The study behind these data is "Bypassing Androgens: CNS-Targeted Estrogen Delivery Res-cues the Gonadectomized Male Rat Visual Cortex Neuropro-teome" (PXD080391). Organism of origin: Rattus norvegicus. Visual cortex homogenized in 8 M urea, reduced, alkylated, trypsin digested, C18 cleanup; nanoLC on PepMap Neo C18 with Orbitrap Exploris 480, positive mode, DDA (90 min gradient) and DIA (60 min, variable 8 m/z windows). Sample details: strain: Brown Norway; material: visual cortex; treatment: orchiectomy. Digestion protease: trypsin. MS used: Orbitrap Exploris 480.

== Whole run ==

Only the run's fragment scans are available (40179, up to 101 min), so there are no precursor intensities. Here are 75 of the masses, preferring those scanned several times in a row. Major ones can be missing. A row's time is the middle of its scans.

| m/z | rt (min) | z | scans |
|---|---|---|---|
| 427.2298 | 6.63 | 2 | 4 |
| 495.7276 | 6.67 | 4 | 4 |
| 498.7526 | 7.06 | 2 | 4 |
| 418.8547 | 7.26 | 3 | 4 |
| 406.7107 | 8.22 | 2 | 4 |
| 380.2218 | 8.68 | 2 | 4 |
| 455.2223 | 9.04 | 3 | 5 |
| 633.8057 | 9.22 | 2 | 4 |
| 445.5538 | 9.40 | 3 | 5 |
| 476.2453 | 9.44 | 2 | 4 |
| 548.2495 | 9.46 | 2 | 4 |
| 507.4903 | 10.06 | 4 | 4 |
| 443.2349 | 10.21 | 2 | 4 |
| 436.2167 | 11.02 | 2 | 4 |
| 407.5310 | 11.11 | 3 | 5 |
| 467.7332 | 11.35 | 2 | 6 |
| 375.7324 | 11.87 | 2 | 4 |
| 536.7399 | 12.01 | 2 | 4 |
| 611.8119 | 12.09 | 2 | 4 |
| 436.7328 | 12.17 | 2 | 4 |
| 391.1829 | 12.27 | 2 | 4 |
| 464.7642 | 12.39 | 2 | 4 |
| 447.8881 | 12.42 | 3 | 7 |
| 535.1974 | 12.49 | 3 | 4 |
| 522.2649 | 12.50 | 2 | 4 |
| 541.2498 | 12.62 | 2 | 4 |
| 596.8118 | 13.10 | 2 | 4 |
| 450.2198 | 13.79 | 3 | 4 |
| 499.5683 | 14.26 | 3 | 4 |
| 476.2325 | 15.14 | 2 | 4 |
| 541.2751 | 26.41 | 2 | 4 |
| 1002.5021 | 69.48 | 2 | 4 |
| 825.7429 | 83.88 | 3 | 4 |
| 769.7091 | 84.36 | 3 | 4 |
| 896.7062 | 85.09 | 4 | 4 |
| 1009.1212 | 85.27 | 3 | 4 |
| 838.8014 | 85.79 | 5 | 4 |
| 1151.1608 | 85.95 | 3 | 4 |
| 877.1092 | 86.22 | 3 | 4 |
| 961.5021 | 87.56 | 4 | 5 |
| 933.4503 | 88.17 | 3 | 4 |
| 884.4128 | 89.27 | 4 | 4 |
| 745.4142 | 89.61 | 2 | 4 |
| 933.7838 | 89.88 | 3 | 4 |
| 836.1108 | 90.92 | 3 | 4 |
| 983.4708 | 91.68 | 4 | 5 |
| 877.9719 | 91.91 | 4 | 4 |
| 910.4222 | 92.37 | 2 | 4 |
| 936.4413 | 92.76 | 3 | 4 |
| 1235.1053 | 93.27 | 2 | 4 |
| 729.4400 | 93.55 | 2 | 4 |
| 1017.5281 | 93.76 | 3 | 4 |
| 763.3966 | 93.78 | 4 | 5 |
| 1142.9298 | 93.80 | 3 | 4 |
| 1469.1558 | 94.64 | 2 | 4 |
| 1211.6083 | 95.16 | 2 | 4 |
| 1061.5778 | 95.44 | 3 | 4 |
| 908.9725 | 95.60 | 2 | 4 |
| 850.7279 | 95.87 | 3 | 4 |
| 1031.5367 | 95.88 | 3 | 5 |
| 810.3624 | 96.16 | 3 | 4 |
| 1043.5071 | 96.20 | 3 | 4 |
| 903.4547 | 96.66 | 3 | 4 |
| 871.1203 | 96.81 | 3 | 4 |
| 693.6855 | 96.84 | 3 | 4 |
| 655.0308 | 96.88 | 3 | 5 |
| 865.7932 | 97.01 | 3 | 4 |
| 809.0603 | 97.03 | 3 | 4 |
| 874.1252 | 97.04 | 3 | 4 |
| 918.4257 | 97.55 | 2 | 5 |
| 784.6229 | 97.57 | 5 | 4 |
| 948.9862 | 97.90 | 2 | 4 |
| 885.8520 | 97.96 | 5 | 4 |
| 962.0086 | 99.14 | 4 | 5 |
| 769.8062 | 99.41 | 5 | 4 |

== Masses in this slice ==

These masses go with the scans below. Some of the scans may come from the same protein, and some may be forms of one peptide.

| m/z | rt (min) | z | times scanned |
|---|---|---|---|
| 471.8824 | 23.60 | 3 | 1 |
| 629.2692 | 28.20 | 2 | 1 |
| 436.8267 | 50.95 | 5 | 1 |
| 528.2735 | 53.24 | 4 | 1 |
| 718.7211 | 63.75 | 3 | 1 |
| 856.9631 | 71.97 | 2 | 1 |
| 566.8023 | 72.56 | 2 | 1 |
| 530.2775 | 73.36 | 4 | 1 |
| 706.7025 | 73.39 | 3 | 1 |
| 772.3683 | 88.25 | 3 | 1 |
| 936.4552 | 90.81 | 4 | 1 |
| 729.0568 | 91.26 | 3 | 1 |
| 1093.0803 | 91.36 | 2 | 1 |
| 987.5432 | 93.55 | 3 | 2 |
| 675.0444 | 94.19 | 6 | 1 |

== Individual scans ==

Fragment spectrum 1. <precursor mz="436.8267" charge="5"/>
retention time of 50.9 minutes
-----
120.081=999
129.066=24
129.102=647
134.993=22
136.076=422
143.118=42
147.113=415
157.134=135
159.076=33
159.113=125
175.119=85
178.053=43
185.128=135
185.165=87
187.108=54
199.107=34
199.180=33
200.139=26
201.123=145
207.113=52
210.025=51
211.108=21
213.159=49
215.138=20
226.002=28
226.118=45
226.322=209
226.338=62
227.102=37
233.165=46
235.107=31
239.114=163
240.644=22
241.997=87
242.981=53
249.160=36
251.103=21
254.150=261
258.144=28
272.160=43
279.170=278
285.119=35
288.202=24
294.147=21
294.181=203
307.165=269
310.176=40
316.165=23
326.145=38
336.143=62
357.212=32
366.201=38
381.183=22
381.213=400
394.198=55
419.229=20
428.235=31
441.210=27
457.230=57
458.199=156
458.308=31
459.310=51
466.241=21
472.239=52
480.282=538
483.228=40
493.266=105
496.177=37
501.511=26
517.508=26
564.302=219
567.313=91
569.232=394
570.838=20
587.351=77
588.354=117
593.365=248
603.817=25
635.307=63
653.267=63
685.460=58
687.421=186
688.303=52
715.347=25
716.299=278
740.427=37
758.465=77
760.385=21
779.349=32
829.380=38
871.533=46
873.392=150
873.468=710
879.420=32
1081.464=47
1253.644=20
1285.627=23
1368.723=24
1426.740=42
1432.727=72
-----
Identified fragments: {"y1 +K": 147.113, "y2 +M(ox)": 294.147, "y3 +F": 441.210, "y6 +NSH": 779.349, "y8++ +SV": 483.228, "y10++ +KL": 603.817, "y12 +PE": 1432.727, "y1-H2O": 129.102, "y6-CH4SO": 715.347, "y12-CH4SO": 1368.723, "a2": 249.160, "immonium F": 120.081, "immonium Y": 136.076}
Likeliest peptide: LYDKIDPEKLSVNSHFM(ox)K (confidence 0.90)
Source protein: Acyl carrier protein (Ndufab1, A6I8V9)
Probably mixed in: THSDQFLVSFK, charge 3, m/z 436.89; its peaks: b2 239.114, y2 294.181, b3 326.145, y3 381.213, y4 480.282, b5 569.232, y5 593.365, b6 716.299, b7 829.380

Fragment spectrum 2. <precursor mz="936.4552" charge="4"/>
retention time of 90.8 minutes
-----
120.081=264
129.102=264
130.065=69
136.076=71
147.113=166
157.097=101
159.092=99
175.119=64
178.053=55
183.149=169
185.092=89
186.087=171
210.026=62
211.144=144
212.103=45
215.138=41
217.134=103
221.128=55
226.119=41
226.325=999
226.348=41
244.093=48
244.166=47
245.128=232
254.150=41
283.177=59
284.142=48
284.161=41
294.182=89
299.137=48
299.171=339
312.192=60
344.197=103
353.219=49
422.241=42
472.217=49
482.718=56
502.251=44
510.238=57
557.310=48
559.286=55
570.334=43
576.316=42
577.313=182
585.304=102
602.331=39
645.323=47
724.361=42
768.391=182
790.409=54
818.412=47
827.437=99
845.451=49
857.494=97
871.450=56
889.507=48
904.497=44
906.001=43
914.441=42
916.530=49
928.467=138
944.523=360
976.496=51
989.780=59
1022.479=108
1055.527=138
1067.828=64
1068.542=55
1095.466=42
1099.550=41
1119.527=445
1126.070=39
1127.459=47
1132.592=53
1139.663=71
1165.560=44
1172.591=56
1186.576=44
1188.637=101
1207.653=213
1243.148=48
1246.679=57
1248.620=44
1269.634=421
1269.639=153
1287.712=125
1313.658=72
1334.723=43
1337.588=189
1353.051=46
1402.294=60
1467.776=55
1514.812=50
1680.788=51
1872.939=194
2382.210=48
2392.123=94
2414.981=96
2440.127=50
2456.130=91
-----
Identified fragments: {"y1 +K": 147.113, "y2 +F": 294.182, "y4 +PW": 577.313, "y8": 1022.479, "y9 +P": 1119.527, "y21": 2456.130, "b5": 576.316, "b8 +PAT": 845.451, "b9 +V": 944.523, "b11 +PF": 1188.637, "b12 +V": 1287.712, "b21++": 1126.070, "y1-H2O": 129.102, "y7-CH4SO": 871.450, "y9-CH4SO": 1055.527, "y21-CH4SO": 2392.123, "b5-NH3": 559.286, "b8-H2O": 827.437, "a9": 916.530, "internal SPN": 299.137, "internal VPF": 344.197, "immonium F": 120.081, "immonium Y": 136.076, "immonium W": 159.092}
Likeliest peptide: KIGYNPATVPFVPISGWHGDNMLEPSPNM(ox)PWFK (confidence 0.90)
Source protein: Elongation factor 1-alpha 2 (Eef1a2, P62632)
Probably mixed in: ANVGFLPPFPTLDPEEK, charge 2, m/z 935.98; its peaks: b2 186.087, y4 502.251, b6 602.331, y8 928.467, y10 1172.591, y11 1269.639

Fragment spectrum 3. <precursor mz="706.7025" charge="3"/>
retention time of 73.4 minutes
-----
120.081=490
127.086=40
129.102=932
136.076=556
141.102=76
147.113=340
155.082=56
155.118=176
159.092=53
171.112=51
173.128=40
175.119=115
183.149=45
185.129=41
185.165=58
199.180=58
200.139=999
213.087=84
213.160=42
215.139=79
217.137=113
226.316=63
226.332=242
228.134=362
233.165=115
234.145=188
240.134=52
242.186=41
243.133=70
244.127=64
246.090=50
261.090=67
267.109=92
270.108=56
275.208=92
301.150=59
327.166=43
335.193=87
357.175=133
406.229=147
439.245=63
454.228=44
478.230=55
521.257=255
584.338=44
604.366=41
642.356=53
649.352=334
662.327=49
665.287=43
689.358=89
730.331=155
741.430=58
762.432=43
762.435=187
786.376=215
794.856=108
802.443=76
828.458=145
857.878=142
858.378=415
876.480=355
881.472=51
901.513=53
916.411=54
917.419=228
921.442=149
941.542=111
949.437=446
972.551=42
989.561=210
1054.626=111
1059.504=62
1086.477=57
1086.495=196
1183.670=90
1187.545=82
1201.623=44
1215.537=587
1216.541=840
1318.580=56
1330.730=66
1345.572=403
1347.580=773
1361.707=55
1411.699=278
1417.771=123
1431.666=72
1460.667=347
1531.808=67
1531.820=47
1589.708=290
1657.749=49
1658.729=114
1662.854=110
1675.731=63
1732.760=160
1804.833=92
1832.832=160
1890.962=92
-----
Identified fragments: {"y1 +K": 147.113, "y2 +K": 275.208, "y5 +TVE": 604.366, "y6 +H": 741.430, "y7 +S": 828.458, "y8 +L": 941.542, "y9 +L": 1054.626, "y10 +E": 1183.670, "y11 +F": 1330.730, "y12 +S": 1417.771, "y13 +N": 1531.808, "y14 +M": 1662.854, "y15++ +V": 881.472, "y16 +E": 1890.962, "b2 +NI": 228.134, "b3 +E": 357.175, "y1-H2O": 129.102, "b8-H2O": 917.419, "a2": 200.139, "immonium F": 120.081}
Likeliest peptide: NIEVMNSFELLSHTVEKK (confidence 0.99)
Source protein: COP9 signalosome complex subunit 6 (Cops6, A0ABK0L7E1)
Probably mixed in: TREGNDLYHEMIESGVINLKDATSK, charge 4, m/z 705.85; its peaks: y2 234.145, y3 335.193, y4 406.229, y5 521.257, y6 649.352, y7 762.435, b7 786.376, y8 876.480, b8 949.437, y9 989.561, b9 1086.495, b10 1215.537, b14 1675.731, b15 1732.760

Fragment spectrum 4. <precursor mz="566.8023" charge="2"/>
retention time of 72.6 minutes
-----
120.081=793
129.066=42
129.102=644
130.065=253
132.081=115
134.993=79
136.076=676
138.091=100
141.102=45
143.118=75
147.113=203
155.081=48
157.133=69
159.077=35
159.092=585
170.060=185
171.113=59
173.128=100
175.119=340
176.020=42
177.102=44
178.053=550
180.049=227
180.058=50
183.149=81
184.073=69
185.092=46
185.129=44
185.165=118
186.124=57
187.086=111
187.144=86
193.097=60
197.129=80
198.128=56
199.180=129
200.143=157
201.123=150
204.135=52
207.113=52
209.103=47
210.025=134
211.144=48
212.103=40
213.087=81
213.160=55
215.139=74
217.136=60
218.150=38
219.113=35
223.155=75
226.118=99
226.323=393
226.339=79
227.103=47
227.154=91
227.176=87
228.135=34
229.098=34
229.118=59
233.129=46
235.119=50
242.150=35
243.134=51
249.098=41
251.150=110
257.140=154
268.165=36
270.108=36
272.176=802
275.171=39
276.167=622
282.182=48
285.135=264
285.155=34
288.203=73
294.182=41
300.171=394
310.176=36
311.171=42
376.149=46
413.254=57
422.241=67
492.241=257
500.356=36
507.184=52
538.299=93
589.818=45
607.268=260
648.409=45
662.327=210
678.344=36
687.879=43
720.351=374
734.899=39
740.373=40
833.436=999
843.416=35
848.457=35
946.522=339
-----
Identified fragments: {"y1 +R": 175.119, "y2 +T": 276.167, "y4 +TD": 492.241, "y5 +D": 607.268, "y6 +L": 720.351, "y7 +L": 833.436, "y8 +L": 946.522, "b2 +WL": 300.171, "b3 +L": 413.254, "a2": 272.176, "immonium W": 159.092}
Likeliest peptide: WLLLDTDTR (confidence 0.99)
Source protein: Echinoderm microtubule-associated protein-like 2 (Eml2, Q6P6T4)

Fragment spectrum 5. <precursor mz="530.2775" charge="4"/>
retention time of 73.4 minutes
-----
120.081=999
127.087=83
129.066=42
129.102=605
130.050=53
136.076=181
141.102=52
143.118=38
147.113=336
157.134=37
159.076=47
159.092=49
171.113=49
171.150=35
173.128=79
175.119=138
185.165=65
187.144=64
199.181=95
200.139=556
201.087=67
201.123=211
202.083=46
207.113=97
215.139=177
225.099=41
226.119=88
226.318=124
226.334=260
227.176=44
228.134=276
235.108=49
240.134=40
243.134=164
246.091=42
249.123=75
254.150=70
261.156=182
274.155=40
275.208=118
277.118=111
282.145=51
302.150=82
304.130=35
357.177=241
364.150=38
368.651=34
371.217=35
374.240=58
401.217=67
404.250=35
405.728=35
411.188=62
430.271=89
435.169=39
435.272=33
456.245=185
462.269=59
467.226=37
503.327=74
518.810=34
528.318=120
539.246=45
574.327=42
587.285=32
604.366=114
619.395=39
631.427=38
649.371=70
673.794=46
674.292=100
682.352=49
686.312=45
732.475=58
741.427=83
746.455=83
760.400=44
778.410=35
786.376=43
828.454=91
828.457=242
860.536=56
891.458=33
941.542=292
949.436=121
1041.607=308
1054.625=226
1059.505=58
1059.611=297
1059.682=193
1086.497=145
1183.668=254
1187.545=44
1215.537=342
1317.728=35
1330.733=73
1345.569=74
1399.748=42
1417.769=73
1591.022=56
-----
Same neutral mass as scan 3, in a different charge state and at about the same time. Recurring here: that scan's y5, y6, y7, y8, y9, y10, y11 and y12.
Identified fragments: {"y1 +K": 147.113, "y2 +K": 275.208, "y3 +E": 404.250, "y5 +TV": 604.366, "y6 +H": 741.427, "y6++": 371.217, "y7 +S": 828.457, "y8 +L": 941.542, "y9 +L": 1054.625, "y10 +E": 1183.668, "y11 +F": 1330.733, "y12 +S": 1417.769, "b2 +NI": 228.134, "b3 +E": 357.177, "b4 +V": 456.245, "b5 +M": 587.285, "y1-H2O": 129.102, "y7-H2O++": 405.728, "y8-H2O++": 462.269, "y9-H2O++": 518.810, "y12-H2O": 1399.748, "a2": 200.139, "internal SFE": 364.150, "internal HTVE": 467.226, "immonium F": 120.081}
Likeliest peptide: NIEVMNSFELLSHTVEKK (confidence 0.99)
Source protein: COP9 signalosome complex subunit 6 (Cops6, A0ABK0L7E1)

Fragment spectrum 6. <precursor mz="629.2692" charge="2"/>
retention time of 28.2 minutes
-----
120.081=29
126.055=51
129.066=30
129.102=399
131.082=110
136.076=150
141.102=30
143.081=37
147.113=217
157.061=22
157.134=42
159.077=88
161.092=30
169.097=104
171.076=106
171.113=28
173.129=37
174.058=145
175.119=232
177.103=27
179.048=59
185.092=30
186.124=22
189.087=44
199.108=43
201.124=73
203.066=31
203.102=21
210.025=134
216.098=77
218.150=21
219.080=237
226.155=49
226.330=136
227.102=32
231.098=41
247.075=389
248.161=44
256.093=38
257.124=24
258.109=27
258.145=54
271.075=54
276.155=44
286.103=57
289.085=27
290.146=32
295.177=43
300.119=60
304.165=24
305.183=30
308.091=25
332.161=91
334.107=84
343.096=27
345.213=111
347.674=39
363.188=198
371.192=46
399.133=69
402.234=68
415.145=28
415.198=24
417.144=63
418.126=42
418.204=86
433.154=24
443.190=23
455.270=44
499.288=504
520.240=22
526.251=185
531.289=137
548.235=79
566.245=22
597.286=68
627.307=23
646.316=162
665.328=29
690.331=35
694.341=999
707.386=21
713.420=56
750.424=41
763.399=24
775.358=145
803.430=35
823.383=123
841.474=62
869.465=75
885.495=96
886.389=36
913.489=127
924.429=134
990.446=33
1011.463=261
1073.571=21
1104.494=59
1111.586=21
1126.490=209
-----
Identified fragments: {"y1 +K": 147.113, "y2 +E": 276.155, "y3 +S": 363.188, "y4 +Y": 526.251, "y5 +A": 597.286, "y6 +P": 694.341, "y6++": 347.674, "y7 +E": 823.383, "y8 +T": 924.429, "y9 +S": 1011.463, "y10 +D": 1126.490, "b2 +MD": 247.075, "b3 +S": 334.107, "y1-H2O": 129.102, "y2-H2O": 258.145, "y5-H2O++": 290.146, "b4-H2O": 417.144, "a2": 219.080, "internal PAY": 332.161, "internal DSTE": 433.154, "internal PAYSE": 548.235, "immonium Y": 136.076}
Likeliest peptide: MDSTEPAYSEK (confidence 0.99)
Source protein: Elongation factor 1-alpha 2 (Eef1a2, P62632)
Probably mixed in: ALNRPPTYPTK, charge 2, m/z 629.35; its peaks: y2 248.161, y3 345.213, b4 455.270, b7 750.424, y7 803.430, b8 913.489, y9 1073.571, b10 1111.586

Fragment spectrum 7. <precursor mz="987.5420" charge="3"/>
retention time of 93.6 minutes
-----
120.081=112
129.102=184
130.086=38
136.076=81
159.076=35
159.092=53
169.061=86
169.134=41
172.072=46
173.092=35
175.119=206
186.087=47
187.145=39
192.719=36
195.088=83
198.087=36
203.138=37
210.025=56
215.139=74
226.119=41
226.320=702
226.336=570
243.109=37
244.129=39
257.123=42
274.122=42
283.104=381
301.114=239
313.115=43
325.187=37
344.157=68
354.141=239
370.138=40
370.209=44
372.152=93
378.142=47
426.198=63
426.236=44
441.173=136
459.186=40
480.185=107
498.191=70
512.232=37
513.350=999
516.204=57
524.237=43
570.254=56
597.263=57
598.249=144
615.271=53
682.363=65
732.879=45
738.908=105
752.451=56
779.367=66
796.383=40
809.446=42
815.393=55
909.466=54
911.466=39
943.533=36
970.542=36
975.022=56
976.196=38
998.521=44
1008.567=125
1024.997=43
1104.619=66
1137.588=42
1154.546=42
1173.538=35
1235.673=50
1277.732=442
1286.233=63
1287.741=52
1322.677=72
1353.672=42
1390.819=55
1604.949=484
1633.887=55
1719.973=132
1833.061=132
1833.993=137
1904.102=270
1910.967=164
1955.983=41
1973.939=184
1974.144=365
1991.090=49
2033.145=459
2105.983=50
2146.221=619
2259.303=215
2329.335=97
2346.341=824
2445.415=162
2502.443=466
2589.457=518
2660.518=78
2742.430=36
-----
Identified fragments: {"y1 +R": 175.119, "y4 +KPL": 513.350, "y11": 1277.732, "y12 +L": 1390.819, "y13++ +I": 752.451, "y14 +T": 1604.949, "y15 +D": 1719.973, "y16 +L": 1833.061, "y17 +A": 1904.102, "y18 +E": 2033.145, "y19 +L": 2146.221, "y20 +L": 2259.303, "y21 +S": 2346.341, "y22 +V": 2445.415, "y23 +G": 2502.443, "y24 +S": 2589.457, "y25 +A": 2660.518, "b3 +EGN": 301.114, "b4 +A": 372.152, "b5 +S": 459.186, "b6 +G": 516.204, "b7 +V": 615.271, "b9 +SL": 815.393, "y7-NH3": 809.446, "y18-NH3++": 1008.567, "y21-NH3": 2329.335, "y24-H2O++": 1286.233, "b2-H2O": 169.061, "b3-H2O": 283.104, "b4-H2O": 354.141, "b5-H2O": 441.173, "b6-H2O": 498.191, "b7-H2O": 597.263, "b7-NH3": 598.249, "a2": 159.076, "a4": 344.157, "internal GN": 172.072, "internal NA": 186.087, "internal TI-CO": 187.145, "internal TI": 215.139, "internal GNA": 243.109, "internal DK": 244.129}
Likeliest peptide: EGNASGVSLLEALDTILPPTRPTDKPLR (confidence 0.99)
Source protein: Elongation factor 1-alpha 2 (Eef1a2, P62632)

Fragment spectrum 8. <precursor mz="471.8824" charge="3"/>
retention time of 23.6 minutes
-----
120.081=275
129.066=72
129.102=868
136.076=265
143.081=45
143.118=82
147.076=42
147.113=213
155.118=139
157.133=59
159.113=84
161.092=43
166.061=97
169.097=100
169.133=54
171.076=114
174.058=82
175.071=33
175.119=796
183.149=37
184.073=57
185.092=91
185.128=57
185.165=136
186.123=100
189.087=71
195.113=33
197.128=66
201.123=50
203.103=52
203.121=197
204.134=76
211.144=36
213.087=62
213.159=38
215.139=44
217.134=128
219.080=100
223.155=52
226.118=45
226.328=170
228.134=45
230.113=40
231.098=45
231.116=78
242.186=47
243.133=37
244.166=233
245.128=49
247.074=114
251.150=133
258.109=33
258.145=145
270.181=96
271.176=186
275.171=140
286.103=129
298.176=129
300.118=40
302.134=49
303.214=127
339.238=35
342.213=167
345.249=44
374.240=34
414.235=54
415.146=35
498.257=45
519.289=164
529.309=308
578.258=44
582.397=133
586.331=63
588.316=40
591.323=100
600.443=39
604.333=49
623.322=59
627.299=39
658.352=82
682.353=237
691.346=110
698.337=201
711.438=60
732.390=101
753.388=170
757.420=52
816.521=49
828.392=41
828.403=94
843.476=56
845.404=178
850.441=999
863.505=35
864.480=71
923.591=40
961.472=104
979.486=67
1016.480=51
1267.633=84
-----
Against scan 6, the neutral mass is about 156.10 Da heavier. Shared peaks include scan 6's b2. Moved by the same mass: that scan's y1 to 303.214 (y2 here), y3 to 519.289 (y4 here), y4 to 682.353 (y5 here), y5 to 753.388 (y6 here), y6 to 850.441 (y7 here).
Identified fragments: {"y1 +R": 175.119, "y2 +K": 303.214, "y4 +SE": 519.289, "y5 +Y": 682.353, "y6 +A": 753.388, "y7 +P": 850.441, "y8 +E": 979.486, "b2 +MD": 247.074, "y8-H2O": 961.472, "a2": 219.080, "immonium Y": 136.076}
Likeliest peptide: MDSTEPAYSEKR (confidence 0.99)
Source protein: Elongation factor 1-alpha 2 (Eef1a2, P62632)

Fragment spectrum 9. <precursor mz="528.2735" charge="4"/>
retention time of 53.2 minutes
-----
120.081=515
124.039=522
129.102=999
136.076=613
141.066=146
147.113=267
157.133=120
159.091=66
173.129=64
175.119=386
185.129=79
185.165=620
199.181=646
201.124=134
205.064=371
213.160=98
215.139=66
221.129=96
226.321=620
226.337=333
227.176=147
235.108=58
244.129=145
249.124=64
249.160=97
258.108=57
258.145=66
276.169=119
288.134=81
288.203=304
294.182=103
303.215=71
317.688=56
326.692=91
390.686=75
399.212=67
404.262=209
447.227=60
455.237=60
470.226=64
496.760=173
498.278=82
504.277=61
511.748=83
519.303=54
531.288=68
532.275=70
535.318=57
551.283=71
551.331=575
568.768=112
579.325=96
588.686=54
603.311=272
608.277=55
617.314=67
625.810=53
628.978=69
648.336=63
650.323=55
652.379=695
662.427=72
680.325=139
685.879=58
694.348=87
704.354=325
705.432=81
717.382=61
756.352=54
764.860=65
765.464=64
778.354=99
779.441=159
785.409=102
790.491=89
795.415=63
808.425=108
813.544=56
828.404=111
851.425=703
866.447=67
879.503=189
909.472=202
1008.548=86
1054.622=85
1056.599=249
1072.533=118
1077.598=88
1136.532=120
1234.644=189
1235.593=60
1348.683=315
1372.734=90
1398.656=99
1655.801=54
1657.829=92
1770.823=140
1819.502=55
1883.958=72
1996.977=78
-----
Identified fragments: {"y1 +K": 147.113, "y2 +F": 294.182, "y4 +EQ": 551.283, "y5 +E": 680.325, "y6 +K": 808.425, "y7 +T": 909.472, "y7++": 455.237, "y8 +Y": 1072.533, "y9 +Y": 1235.593, "y10 +Y": 1398.656, "y12 +KE": 1655.801, "y12++": 828.404, "y13 +D": 1770.823, "y15 +II": 1996.977, "b2 +II": 227.176, "y1-H2O": 129.102, "y2-H2O": 276.169, "a2": 199.181, "immonium F": 120.081, "immonium Y": 136.076}
Likeliest peptide: IIIDKEYYYTKEEQFK (confidence 0.99)
Source protein: COP9 signalosome complex subunit 6 (Cops6, A0ABK0L7E1)
Probably mixed in: VIDKDGIHNLENITFTKR, charge 4, m/z 529.04; its peaks: y1 175.119, b2 213.160, y2 303.215, y3 404.262, y4 551.331, y5 652.379, y6 765.464, y7 879.503, y8 1008.548, b11 1234.644, b12 1348.683, y11 1372.734

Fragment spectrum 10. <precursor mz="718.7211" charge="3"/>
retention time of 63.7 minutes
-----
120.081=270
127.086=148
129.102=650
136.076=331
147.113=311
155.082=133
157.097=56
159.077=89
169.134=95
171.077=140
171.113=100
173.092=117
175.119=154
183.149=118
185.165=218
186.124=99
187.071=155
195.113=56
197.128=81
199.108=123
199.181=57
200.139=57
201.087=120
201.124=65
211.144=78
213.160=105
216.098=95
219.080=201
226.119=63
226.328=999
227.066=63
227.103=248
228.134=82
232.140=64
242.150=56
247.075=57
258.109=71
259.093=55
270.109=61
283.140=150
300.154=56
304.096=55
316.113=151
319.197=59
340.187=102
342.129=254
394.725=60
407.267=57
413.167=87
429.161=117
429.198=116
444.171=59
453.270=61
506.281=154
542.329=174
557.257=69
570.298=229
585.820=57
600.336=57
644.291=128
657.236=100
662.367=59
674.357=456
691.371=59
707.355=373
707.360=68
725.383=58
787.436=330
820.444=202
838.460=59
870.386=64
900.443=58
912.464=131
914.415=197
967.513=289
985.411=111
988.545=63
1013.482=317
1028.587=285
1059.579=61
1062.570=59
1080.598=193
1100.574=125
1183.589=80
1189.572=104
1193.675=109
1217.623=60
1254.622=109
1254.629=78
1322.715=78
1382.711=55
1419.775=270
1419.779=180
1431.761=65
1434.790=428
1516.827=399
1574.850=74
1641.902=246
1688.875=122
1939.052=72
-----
Identified fragments: {"y1 +R": 175.119, "y2 +G": 232.140, "y6": 674.357, "y7 +I": 787.436, "y10 +GAL": 1028.587, "y18": 1939.052, "b2 +SQ": 216.098, "b8": 914.415, "b9 +V": 1013.482, "b11 +IG": 1183.589, "b12 +A": 1254.629, "y10-NH3++": 506.281}
Likeliest peptide: SQEGRPMQVIGALIGKQEGR (confidence 0.99)
Source protein: COP9 signalosome complex subunit 6 (Cops6, A0ABK0L7E1)
Probably mixed in: IGEEQSPEDAEDGPPELLFIHGGHTAK, charge 4, m/z 719.09; its peaks: y1 147.113, b2 171.113, b3 300.154, y3 319.197, b4 429.198, b5 557.257, y6 570.298, b6 644.291, y7 707.360, y8 820.444, b8 870.386, y9 967.513, b9 985.411, y10 1080.598, y11 1193.675, y12 1322.715, y13 1419.775, y14 1516.827, y16 1688.875

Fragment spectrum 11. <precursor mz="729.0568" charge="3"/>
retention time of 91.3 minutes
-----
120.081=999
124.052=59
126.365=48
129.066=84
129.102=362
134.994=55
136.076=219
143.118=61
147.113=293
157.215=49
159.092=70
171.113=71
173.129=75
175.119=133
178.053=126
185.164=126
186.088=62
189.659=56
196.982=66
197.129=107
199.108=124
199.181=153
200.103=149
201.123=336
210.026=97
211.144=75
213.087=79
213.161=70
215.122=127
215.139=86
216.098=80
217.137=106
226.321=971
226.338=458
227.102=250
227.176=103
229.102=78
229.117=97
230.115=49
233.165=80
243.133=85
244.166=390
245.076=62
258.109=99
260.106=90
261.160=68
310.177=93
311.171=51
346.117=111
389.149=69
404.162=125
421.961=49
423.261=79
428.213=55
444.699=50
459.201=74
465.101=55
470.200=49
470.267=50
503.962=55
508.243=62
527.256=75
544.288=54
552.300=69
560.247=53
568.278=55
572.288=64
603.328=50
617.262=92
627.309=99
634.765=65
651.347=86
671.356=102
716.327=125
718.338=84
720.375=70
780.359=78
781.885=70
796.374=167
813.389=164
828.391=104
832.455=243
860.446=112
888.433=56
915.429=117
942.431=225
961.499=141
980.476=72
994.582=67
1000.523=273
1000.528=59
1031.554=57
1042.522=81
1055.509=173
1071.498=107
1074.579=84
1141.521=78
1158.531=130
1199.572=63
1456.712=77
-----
Identified fragments: {"y1 +K": 147.113, "y2 +P": 244.166, "y8": 832.455, "y9 +E": 961.499, "y10 +L": 1074.579, "b2 +LG": 171.113, "b4 +C(cam)Q": 459.201, "b5 +I": 572.288, "b6 +V": 671.356, "y1-H2O": 129.102, "a2": 143.118, "a5": 544.288, "internal EGA": 258.109, "internal GC(cam)Q": 346.117, "immonium F": 120.081}
Likeliest peptide: LGC(cam)QIVLTPELEGAEFALPK (confidence 0.90)
Source protein: Ferredoxin-2, mitochondrial (Fdx2, A6JNN6)
Probably mixed in: EVMQEVAQLSQFDEELYK, charge 3, m/z 729.35; its peaks: b2 229.117, y2 310.177, y3 423.261, y4 552.300, b5 617.262, b6 716.327, y6 796.374, b8 915.429, y8 1071.498, y9 1158.531

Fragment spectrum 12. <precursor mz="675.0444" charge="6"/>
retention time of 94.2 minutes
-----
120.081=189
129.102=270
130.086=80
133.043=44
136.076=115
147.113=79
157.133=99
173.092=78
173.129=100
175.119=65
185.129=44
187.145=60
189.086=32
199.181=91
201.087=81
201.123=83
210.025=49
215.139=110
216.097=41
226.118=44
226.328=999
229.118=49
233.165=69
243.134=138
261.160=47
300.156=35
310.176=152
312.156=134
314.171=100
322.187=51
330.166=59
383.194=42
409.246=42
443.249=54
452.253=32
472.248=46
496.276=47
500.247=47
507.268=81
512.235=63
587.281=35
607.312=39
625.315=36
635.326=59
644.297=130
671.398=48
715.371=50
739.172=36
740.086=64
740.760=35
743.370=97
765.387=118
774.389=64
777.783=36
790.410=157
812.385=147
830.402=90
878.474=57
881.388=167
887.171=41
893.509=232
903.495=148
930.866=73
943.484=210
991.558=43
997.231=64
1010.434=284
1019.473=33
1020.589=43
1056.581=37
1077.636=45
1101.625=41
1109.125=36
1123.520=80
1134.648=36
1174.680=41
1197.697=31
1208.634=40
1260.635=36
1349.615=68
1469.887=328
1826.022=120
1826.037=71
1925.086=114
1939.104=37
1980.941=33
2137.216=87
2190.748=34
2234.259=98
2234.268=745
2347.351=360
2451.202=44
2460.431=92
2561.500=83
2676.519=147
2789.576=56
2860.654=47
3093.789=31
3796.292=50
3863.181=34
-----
Identified fragments: {"y1 +K": 147.113, "y2 +Y": 310.176, "y3 +V": 409.246, "y11++": 671.398, "y12 +K": 1469.887, "y16": 1939.104, "y17++ +T": 1020.589, "y18 +P": 2137.216, "y19 +P": 2234.268, "y20 +L": 2347.351, "y21 +I": 2460.431, "y22 +T": 2561.500, "y23 +D": 2676.519, "y24 +L": 2789.576, "y25 +A": 2860.654, "y26+++ +E": 997.231, "y29+++ +SLL": 1101.625, "y30+++ +V": 1134.648, "b5": 500.247, "b6 +S": 587.281, "b7 +G": 644.297, "b8 +V": 743.370, "b9 +S": 830.402, "b10 +L": 943.484, "b10++": 472.248, "b11 +L": 1056.581, "b33+++": 1174.680, "y1-H2O": 129.102, "y1-NH3": 130.086, "y19-NH3++": 1109.125, "b9-H2O": 812.385, "a8": 715.371, "internal ASG": 216.097, "internal ALD": 300.156, "internal LDT-H2O": 312.156, "internal LEA": 314.171, "internal LDT": 330.166, "internal SLLE": 443.249, "immonium Y": 136.076}
Likeliest peptide: KEGNASGVSLLEALDTILPPTRPTDKPLRLPLQDVYK (confidence 0.99)
Source protein: Elongation factor 1-alpha 2 (Eef1a2, P62632)
Probably mixed in: IKADYAQLLEDMQNAFR, charge 3, m/z 676.01; its peaks: y1 175.119, y2 322.187, y4 507.268, y5 635.326, b7 790.410, b8 903.495, y8 1010.434, y9 1123.520

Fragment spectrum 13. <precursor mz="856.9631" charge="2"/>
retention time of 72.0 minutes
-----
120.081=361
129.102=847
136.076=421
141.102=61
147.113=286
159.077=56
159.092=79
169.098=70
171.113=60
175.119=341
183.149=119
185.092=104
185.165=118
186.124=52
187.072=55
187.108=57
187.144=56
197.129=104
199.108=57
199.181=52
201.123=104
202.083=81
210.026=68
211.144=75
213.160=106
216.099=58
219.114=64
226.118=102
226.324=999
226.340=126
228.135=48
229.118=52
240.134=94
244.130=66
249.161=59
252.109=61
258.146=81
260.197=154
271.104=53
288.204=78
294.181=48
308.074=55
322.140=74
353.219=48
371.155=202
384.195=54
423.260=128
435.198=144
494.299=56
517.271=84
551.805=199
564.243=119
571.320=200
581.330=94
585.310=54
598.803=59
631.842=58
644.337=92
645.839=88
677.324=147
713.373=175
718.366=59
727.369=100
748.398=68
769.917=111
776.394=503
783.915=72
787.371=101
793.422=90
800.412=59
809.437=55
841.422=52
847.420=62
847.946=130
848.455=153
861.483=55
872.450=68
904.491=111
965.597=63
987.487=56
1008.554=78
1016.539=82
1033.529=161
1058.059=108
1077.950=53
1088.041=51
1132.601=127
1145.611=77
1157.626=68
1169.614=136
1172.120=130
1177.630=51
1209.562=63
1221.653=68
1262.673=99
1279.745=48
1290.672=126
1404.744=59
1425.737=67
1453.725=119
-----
Identified fragments: {"y1 +K": 147.113, "y2 +I": 260.197, "y3 +Y": 423.260, "y4 +A": 494.299, "y5 +S": 581.330, "y7 +EV": 809.437, "b3 +RYD": 435.198, "b4 +E": 564.243, "b5 +I": 677.324, "b6 +V": 776.394, "b7 +K": 904.491, "b8 +E": 1033.529, "b8++": 517.271, "b9 +V": 1132.601, "b11 +SA": 1290.672, "b11++": 645.839, "b12 +Y": 1453.725, "b12++": 727.369, "b13++ +I": 783.915, "y1-H2O": 129.102, "y13-H2O++": 769.917, "b12-H2O++": 718.366, "a6": 748.398, "a11": 1262.673, "a12": 1425.737, "parent-NH3++": 848.455, "internal VSA-H2O": 240.134, "internal VSA": 258.146, "internal SAY": 322.140, "immonium Y": 136.076}
Likeliest peptide: RYDEIVKEVSAYIK (confidence 0.99)
Source protein: Elongation factor 1-alpha 2 (Eef1a2, P62632)

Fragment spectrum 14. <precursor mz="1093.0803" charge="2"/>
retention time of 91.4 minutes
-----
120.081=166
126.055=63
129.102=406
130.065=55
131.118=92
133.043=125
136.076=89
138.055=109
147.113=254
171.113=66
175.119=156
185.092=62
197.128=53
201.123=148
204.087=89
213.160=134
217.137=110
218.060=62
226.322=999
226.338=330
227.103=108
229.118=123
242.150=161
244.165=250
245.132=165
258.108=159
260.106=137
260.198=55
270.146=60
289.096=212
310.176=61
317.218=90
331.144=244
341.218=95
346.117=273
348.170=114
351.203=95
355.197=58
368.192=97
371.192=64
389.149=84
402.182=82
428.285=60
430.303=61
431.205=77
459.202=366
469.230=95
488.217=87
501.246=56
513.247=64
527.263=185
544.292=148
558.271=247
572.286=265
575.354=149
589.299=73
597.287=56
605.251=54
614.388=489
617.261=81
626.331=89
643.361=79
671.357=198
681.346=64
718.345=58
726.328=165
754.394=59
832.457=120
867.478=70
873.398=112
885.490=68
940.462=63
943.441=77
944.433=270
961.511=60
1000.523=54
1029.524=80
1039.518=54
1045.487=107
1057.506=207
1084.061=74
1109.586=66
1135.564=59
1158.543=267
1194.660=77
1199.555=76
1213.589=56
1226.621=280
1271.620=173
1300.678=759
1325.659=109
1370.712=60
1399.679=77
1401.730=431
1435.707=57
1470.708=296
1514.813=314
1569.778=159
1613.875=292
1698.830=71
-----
The same neutral mass as scan 11, at another charge and at about the same time. Recurring here: scan 11's b2, b4, b5, b6, y1, y2 and y8.
Identified fragments: {"y1 +K": 147.113, "y2 +P": 244.165, "y4 +AL": 428.285, "y5 +F": 575.354, "y8 +GAE": 832.457, "y12": 1300.678, "y13 +T": 1401.730, "y14 +L": 1514.813, "y15 +V": 1613.875, "b2 +LG": 171.113, "b3 +C(cam)": 331.144, "b4 +Q": 459.202, "b5 +I": 572.286, "b6 +V": 671.357, "b8 +LT": 885.490, "y1-H2O": 129.102, "b8-H2O": 867.478, "a4": 431.205, "a5": 544.292, "a6": 643.361, "internal EGA": 258.108, "internal QIV": 341.218, "internal GC(cam)Q": 346.117, "internal LEGA": 371.192, "internal C(cam)QI": 402.182, "internal PELE": 469.230, "internal C(cam)QIV": 501.246, "internal PELEGA": 597.287, "immonium F": 120.081, "immonium C(cam)": 133.043}
Likeliest peptide: LGC(cam)QIVLTPELEGAEFALPK (confidence 0.99)
Source protein: Ferredoxin-2, mitochondrial (Fdx2, A6JNN6)

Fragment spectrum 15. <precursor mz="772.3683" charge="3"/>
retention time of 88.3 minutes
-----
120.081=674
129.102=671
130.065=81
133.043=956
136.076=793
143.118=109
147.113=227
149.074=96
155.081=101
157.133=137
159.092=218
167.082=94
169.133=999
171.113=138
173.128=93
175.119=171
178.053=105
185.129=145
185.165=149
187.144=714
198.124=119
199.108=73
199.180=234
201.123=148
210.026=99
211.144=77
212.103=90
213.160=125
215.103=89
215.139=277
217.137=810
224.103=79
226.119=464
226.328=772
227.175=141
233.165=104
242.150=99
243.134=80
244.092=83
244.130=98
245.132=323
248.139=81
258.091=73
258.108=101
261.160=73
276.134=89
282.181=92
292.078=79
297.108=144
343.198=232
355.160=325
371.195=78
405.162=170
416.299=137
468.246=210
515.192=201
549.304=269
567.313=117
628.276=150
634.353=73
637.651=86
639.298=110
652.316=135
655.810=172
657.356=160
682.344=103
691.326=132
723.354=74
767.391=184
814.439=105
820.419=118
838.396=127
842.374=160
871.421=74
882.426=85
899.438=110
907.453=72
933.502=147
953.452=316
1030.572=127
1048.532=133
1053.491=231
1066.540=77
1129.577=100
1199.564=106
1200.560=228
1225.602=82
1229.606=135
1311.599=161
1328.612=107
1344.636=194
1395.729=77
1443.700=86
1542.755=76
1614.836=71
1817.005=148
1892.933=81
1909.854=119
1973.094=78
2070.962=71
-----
Identified fragments: {"y2 +YD": 297.108, "y5 +KDV": 639.298, "y6 +K": 767.391, "y7 +D": 882.426, "y8 +A": 953.452, "y9 +I": 1066.540, "y10 +Y": 1229.606, "y11 +D": 1344.636, "y12 +V": 1443.700, "y15++ +QEI": 907.453, "y16+++ +P": 637.651, "y17 +C(cam)": 2070.962, "b2 +LM": 245.132, "b3 +C(cam)": 405.162, "y9-H2O": 1048.532, "y16-H2O": 1892.933, "a2": 217.137, "internal KDV": 343.198, "internal PQE": 355.160, "internal QEI": 371.195, "internal PQEI": 468.246, "internal C(cam)PQE": 515.192, "internal PQEIV": 567.313, "internal PQEIVD": 682.344, "immonium C(cam)": 133.043, "immonium Y": 136.076}
Likeliest peptide: LMC(cam)PQEIVDYIADKKDVYD (confidence 0.99)
Source protein: Acyl carrier protein (Ndufab1, A6I8V9)
Probably mixed in: LATPTYGDLNHLVSATM(ox)SGVTTSLRFPGQLNADLRK, charge 5, m/z 773.00; its peaks: y1 147.113, b2 185.129, y3 416.299, b13 1395.729, y16 1817.005, y18 1973.094

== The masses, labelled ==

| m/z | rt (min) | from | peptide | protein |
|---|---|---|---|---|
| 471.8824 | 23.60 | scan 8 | MDSTEPAYSEKR | Eef1a2 |
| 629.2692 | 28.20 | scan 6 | MDSTEPAYSEK | Eef1a2 |
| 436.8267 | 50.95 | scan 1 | LYDKIDPEKLSVNSHFM(ox)K | Ndufab1 |
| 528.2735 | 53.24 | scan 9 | IIIDKEYYYTKEEQFK | Cops6 |
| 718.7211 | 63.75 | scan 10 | SQEGRPMQVIGALIGKQEGR | Cops6 |
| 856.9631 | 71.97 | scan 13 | RYDEIVKEVSAYIK | Eef1a2 |
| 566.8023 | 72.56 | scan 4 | WLLLDTDTR | Eml2 |
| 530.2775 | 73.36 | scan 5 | NIEVMNSFELLSHTVEKK | Cops6 |
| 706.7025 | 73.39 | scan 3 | NIEVMNSFELLSHTVEKK | Cops6 |
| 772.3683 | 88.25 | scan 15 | LMC(cam)PQEIVDYIADKKDVYD | Ndufab1 |
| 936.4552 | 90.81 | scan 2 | KIGYNPATVPFVPISGWHGDNMLEPSPNM(ox)PWFK | Eef1a2 |
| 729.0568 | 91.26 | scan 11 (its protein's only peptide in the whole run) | LGC(cam)QIVLTPELEGAEFALPK | Fdx2 (rests on one peptide) |
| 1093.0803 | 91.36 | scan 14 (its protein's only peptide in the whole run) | LGC(cam)QIVLTPELEGAEFALPK | Fdx2 (rests on one peptide) |
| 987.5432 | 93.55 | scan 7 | EGNASGVSLLEALDTILPPTRPTDKPLR | Eef1a2 |
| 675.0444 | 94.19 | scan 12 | KEGNASGVSLLEALDTILPPTRPTDKPLRLPLQDVYK | Eef1a2 |

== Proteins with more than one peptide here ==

- Scans 1 and 15: 2 peptides of Acyl carrier protein (Ndufab1, A6I8V9). These scans cover residues 89-106 and 138-156 of its 156 residues.
- Scans 2, 6, 7, 8, 12 and 13: 6 peptides of Elongation factor 1-alpha 2 (Eef1a2, P62632). These scans cover residues 155-212 and 219-255 of its 463 residues.
- Scans 3, 5, 9 and 10: 3 peptides of COP9 signalosome complex subunit 6 (Cops6, A0ABK0L7E1). These scans cover residues 106-159 of its 373 residues.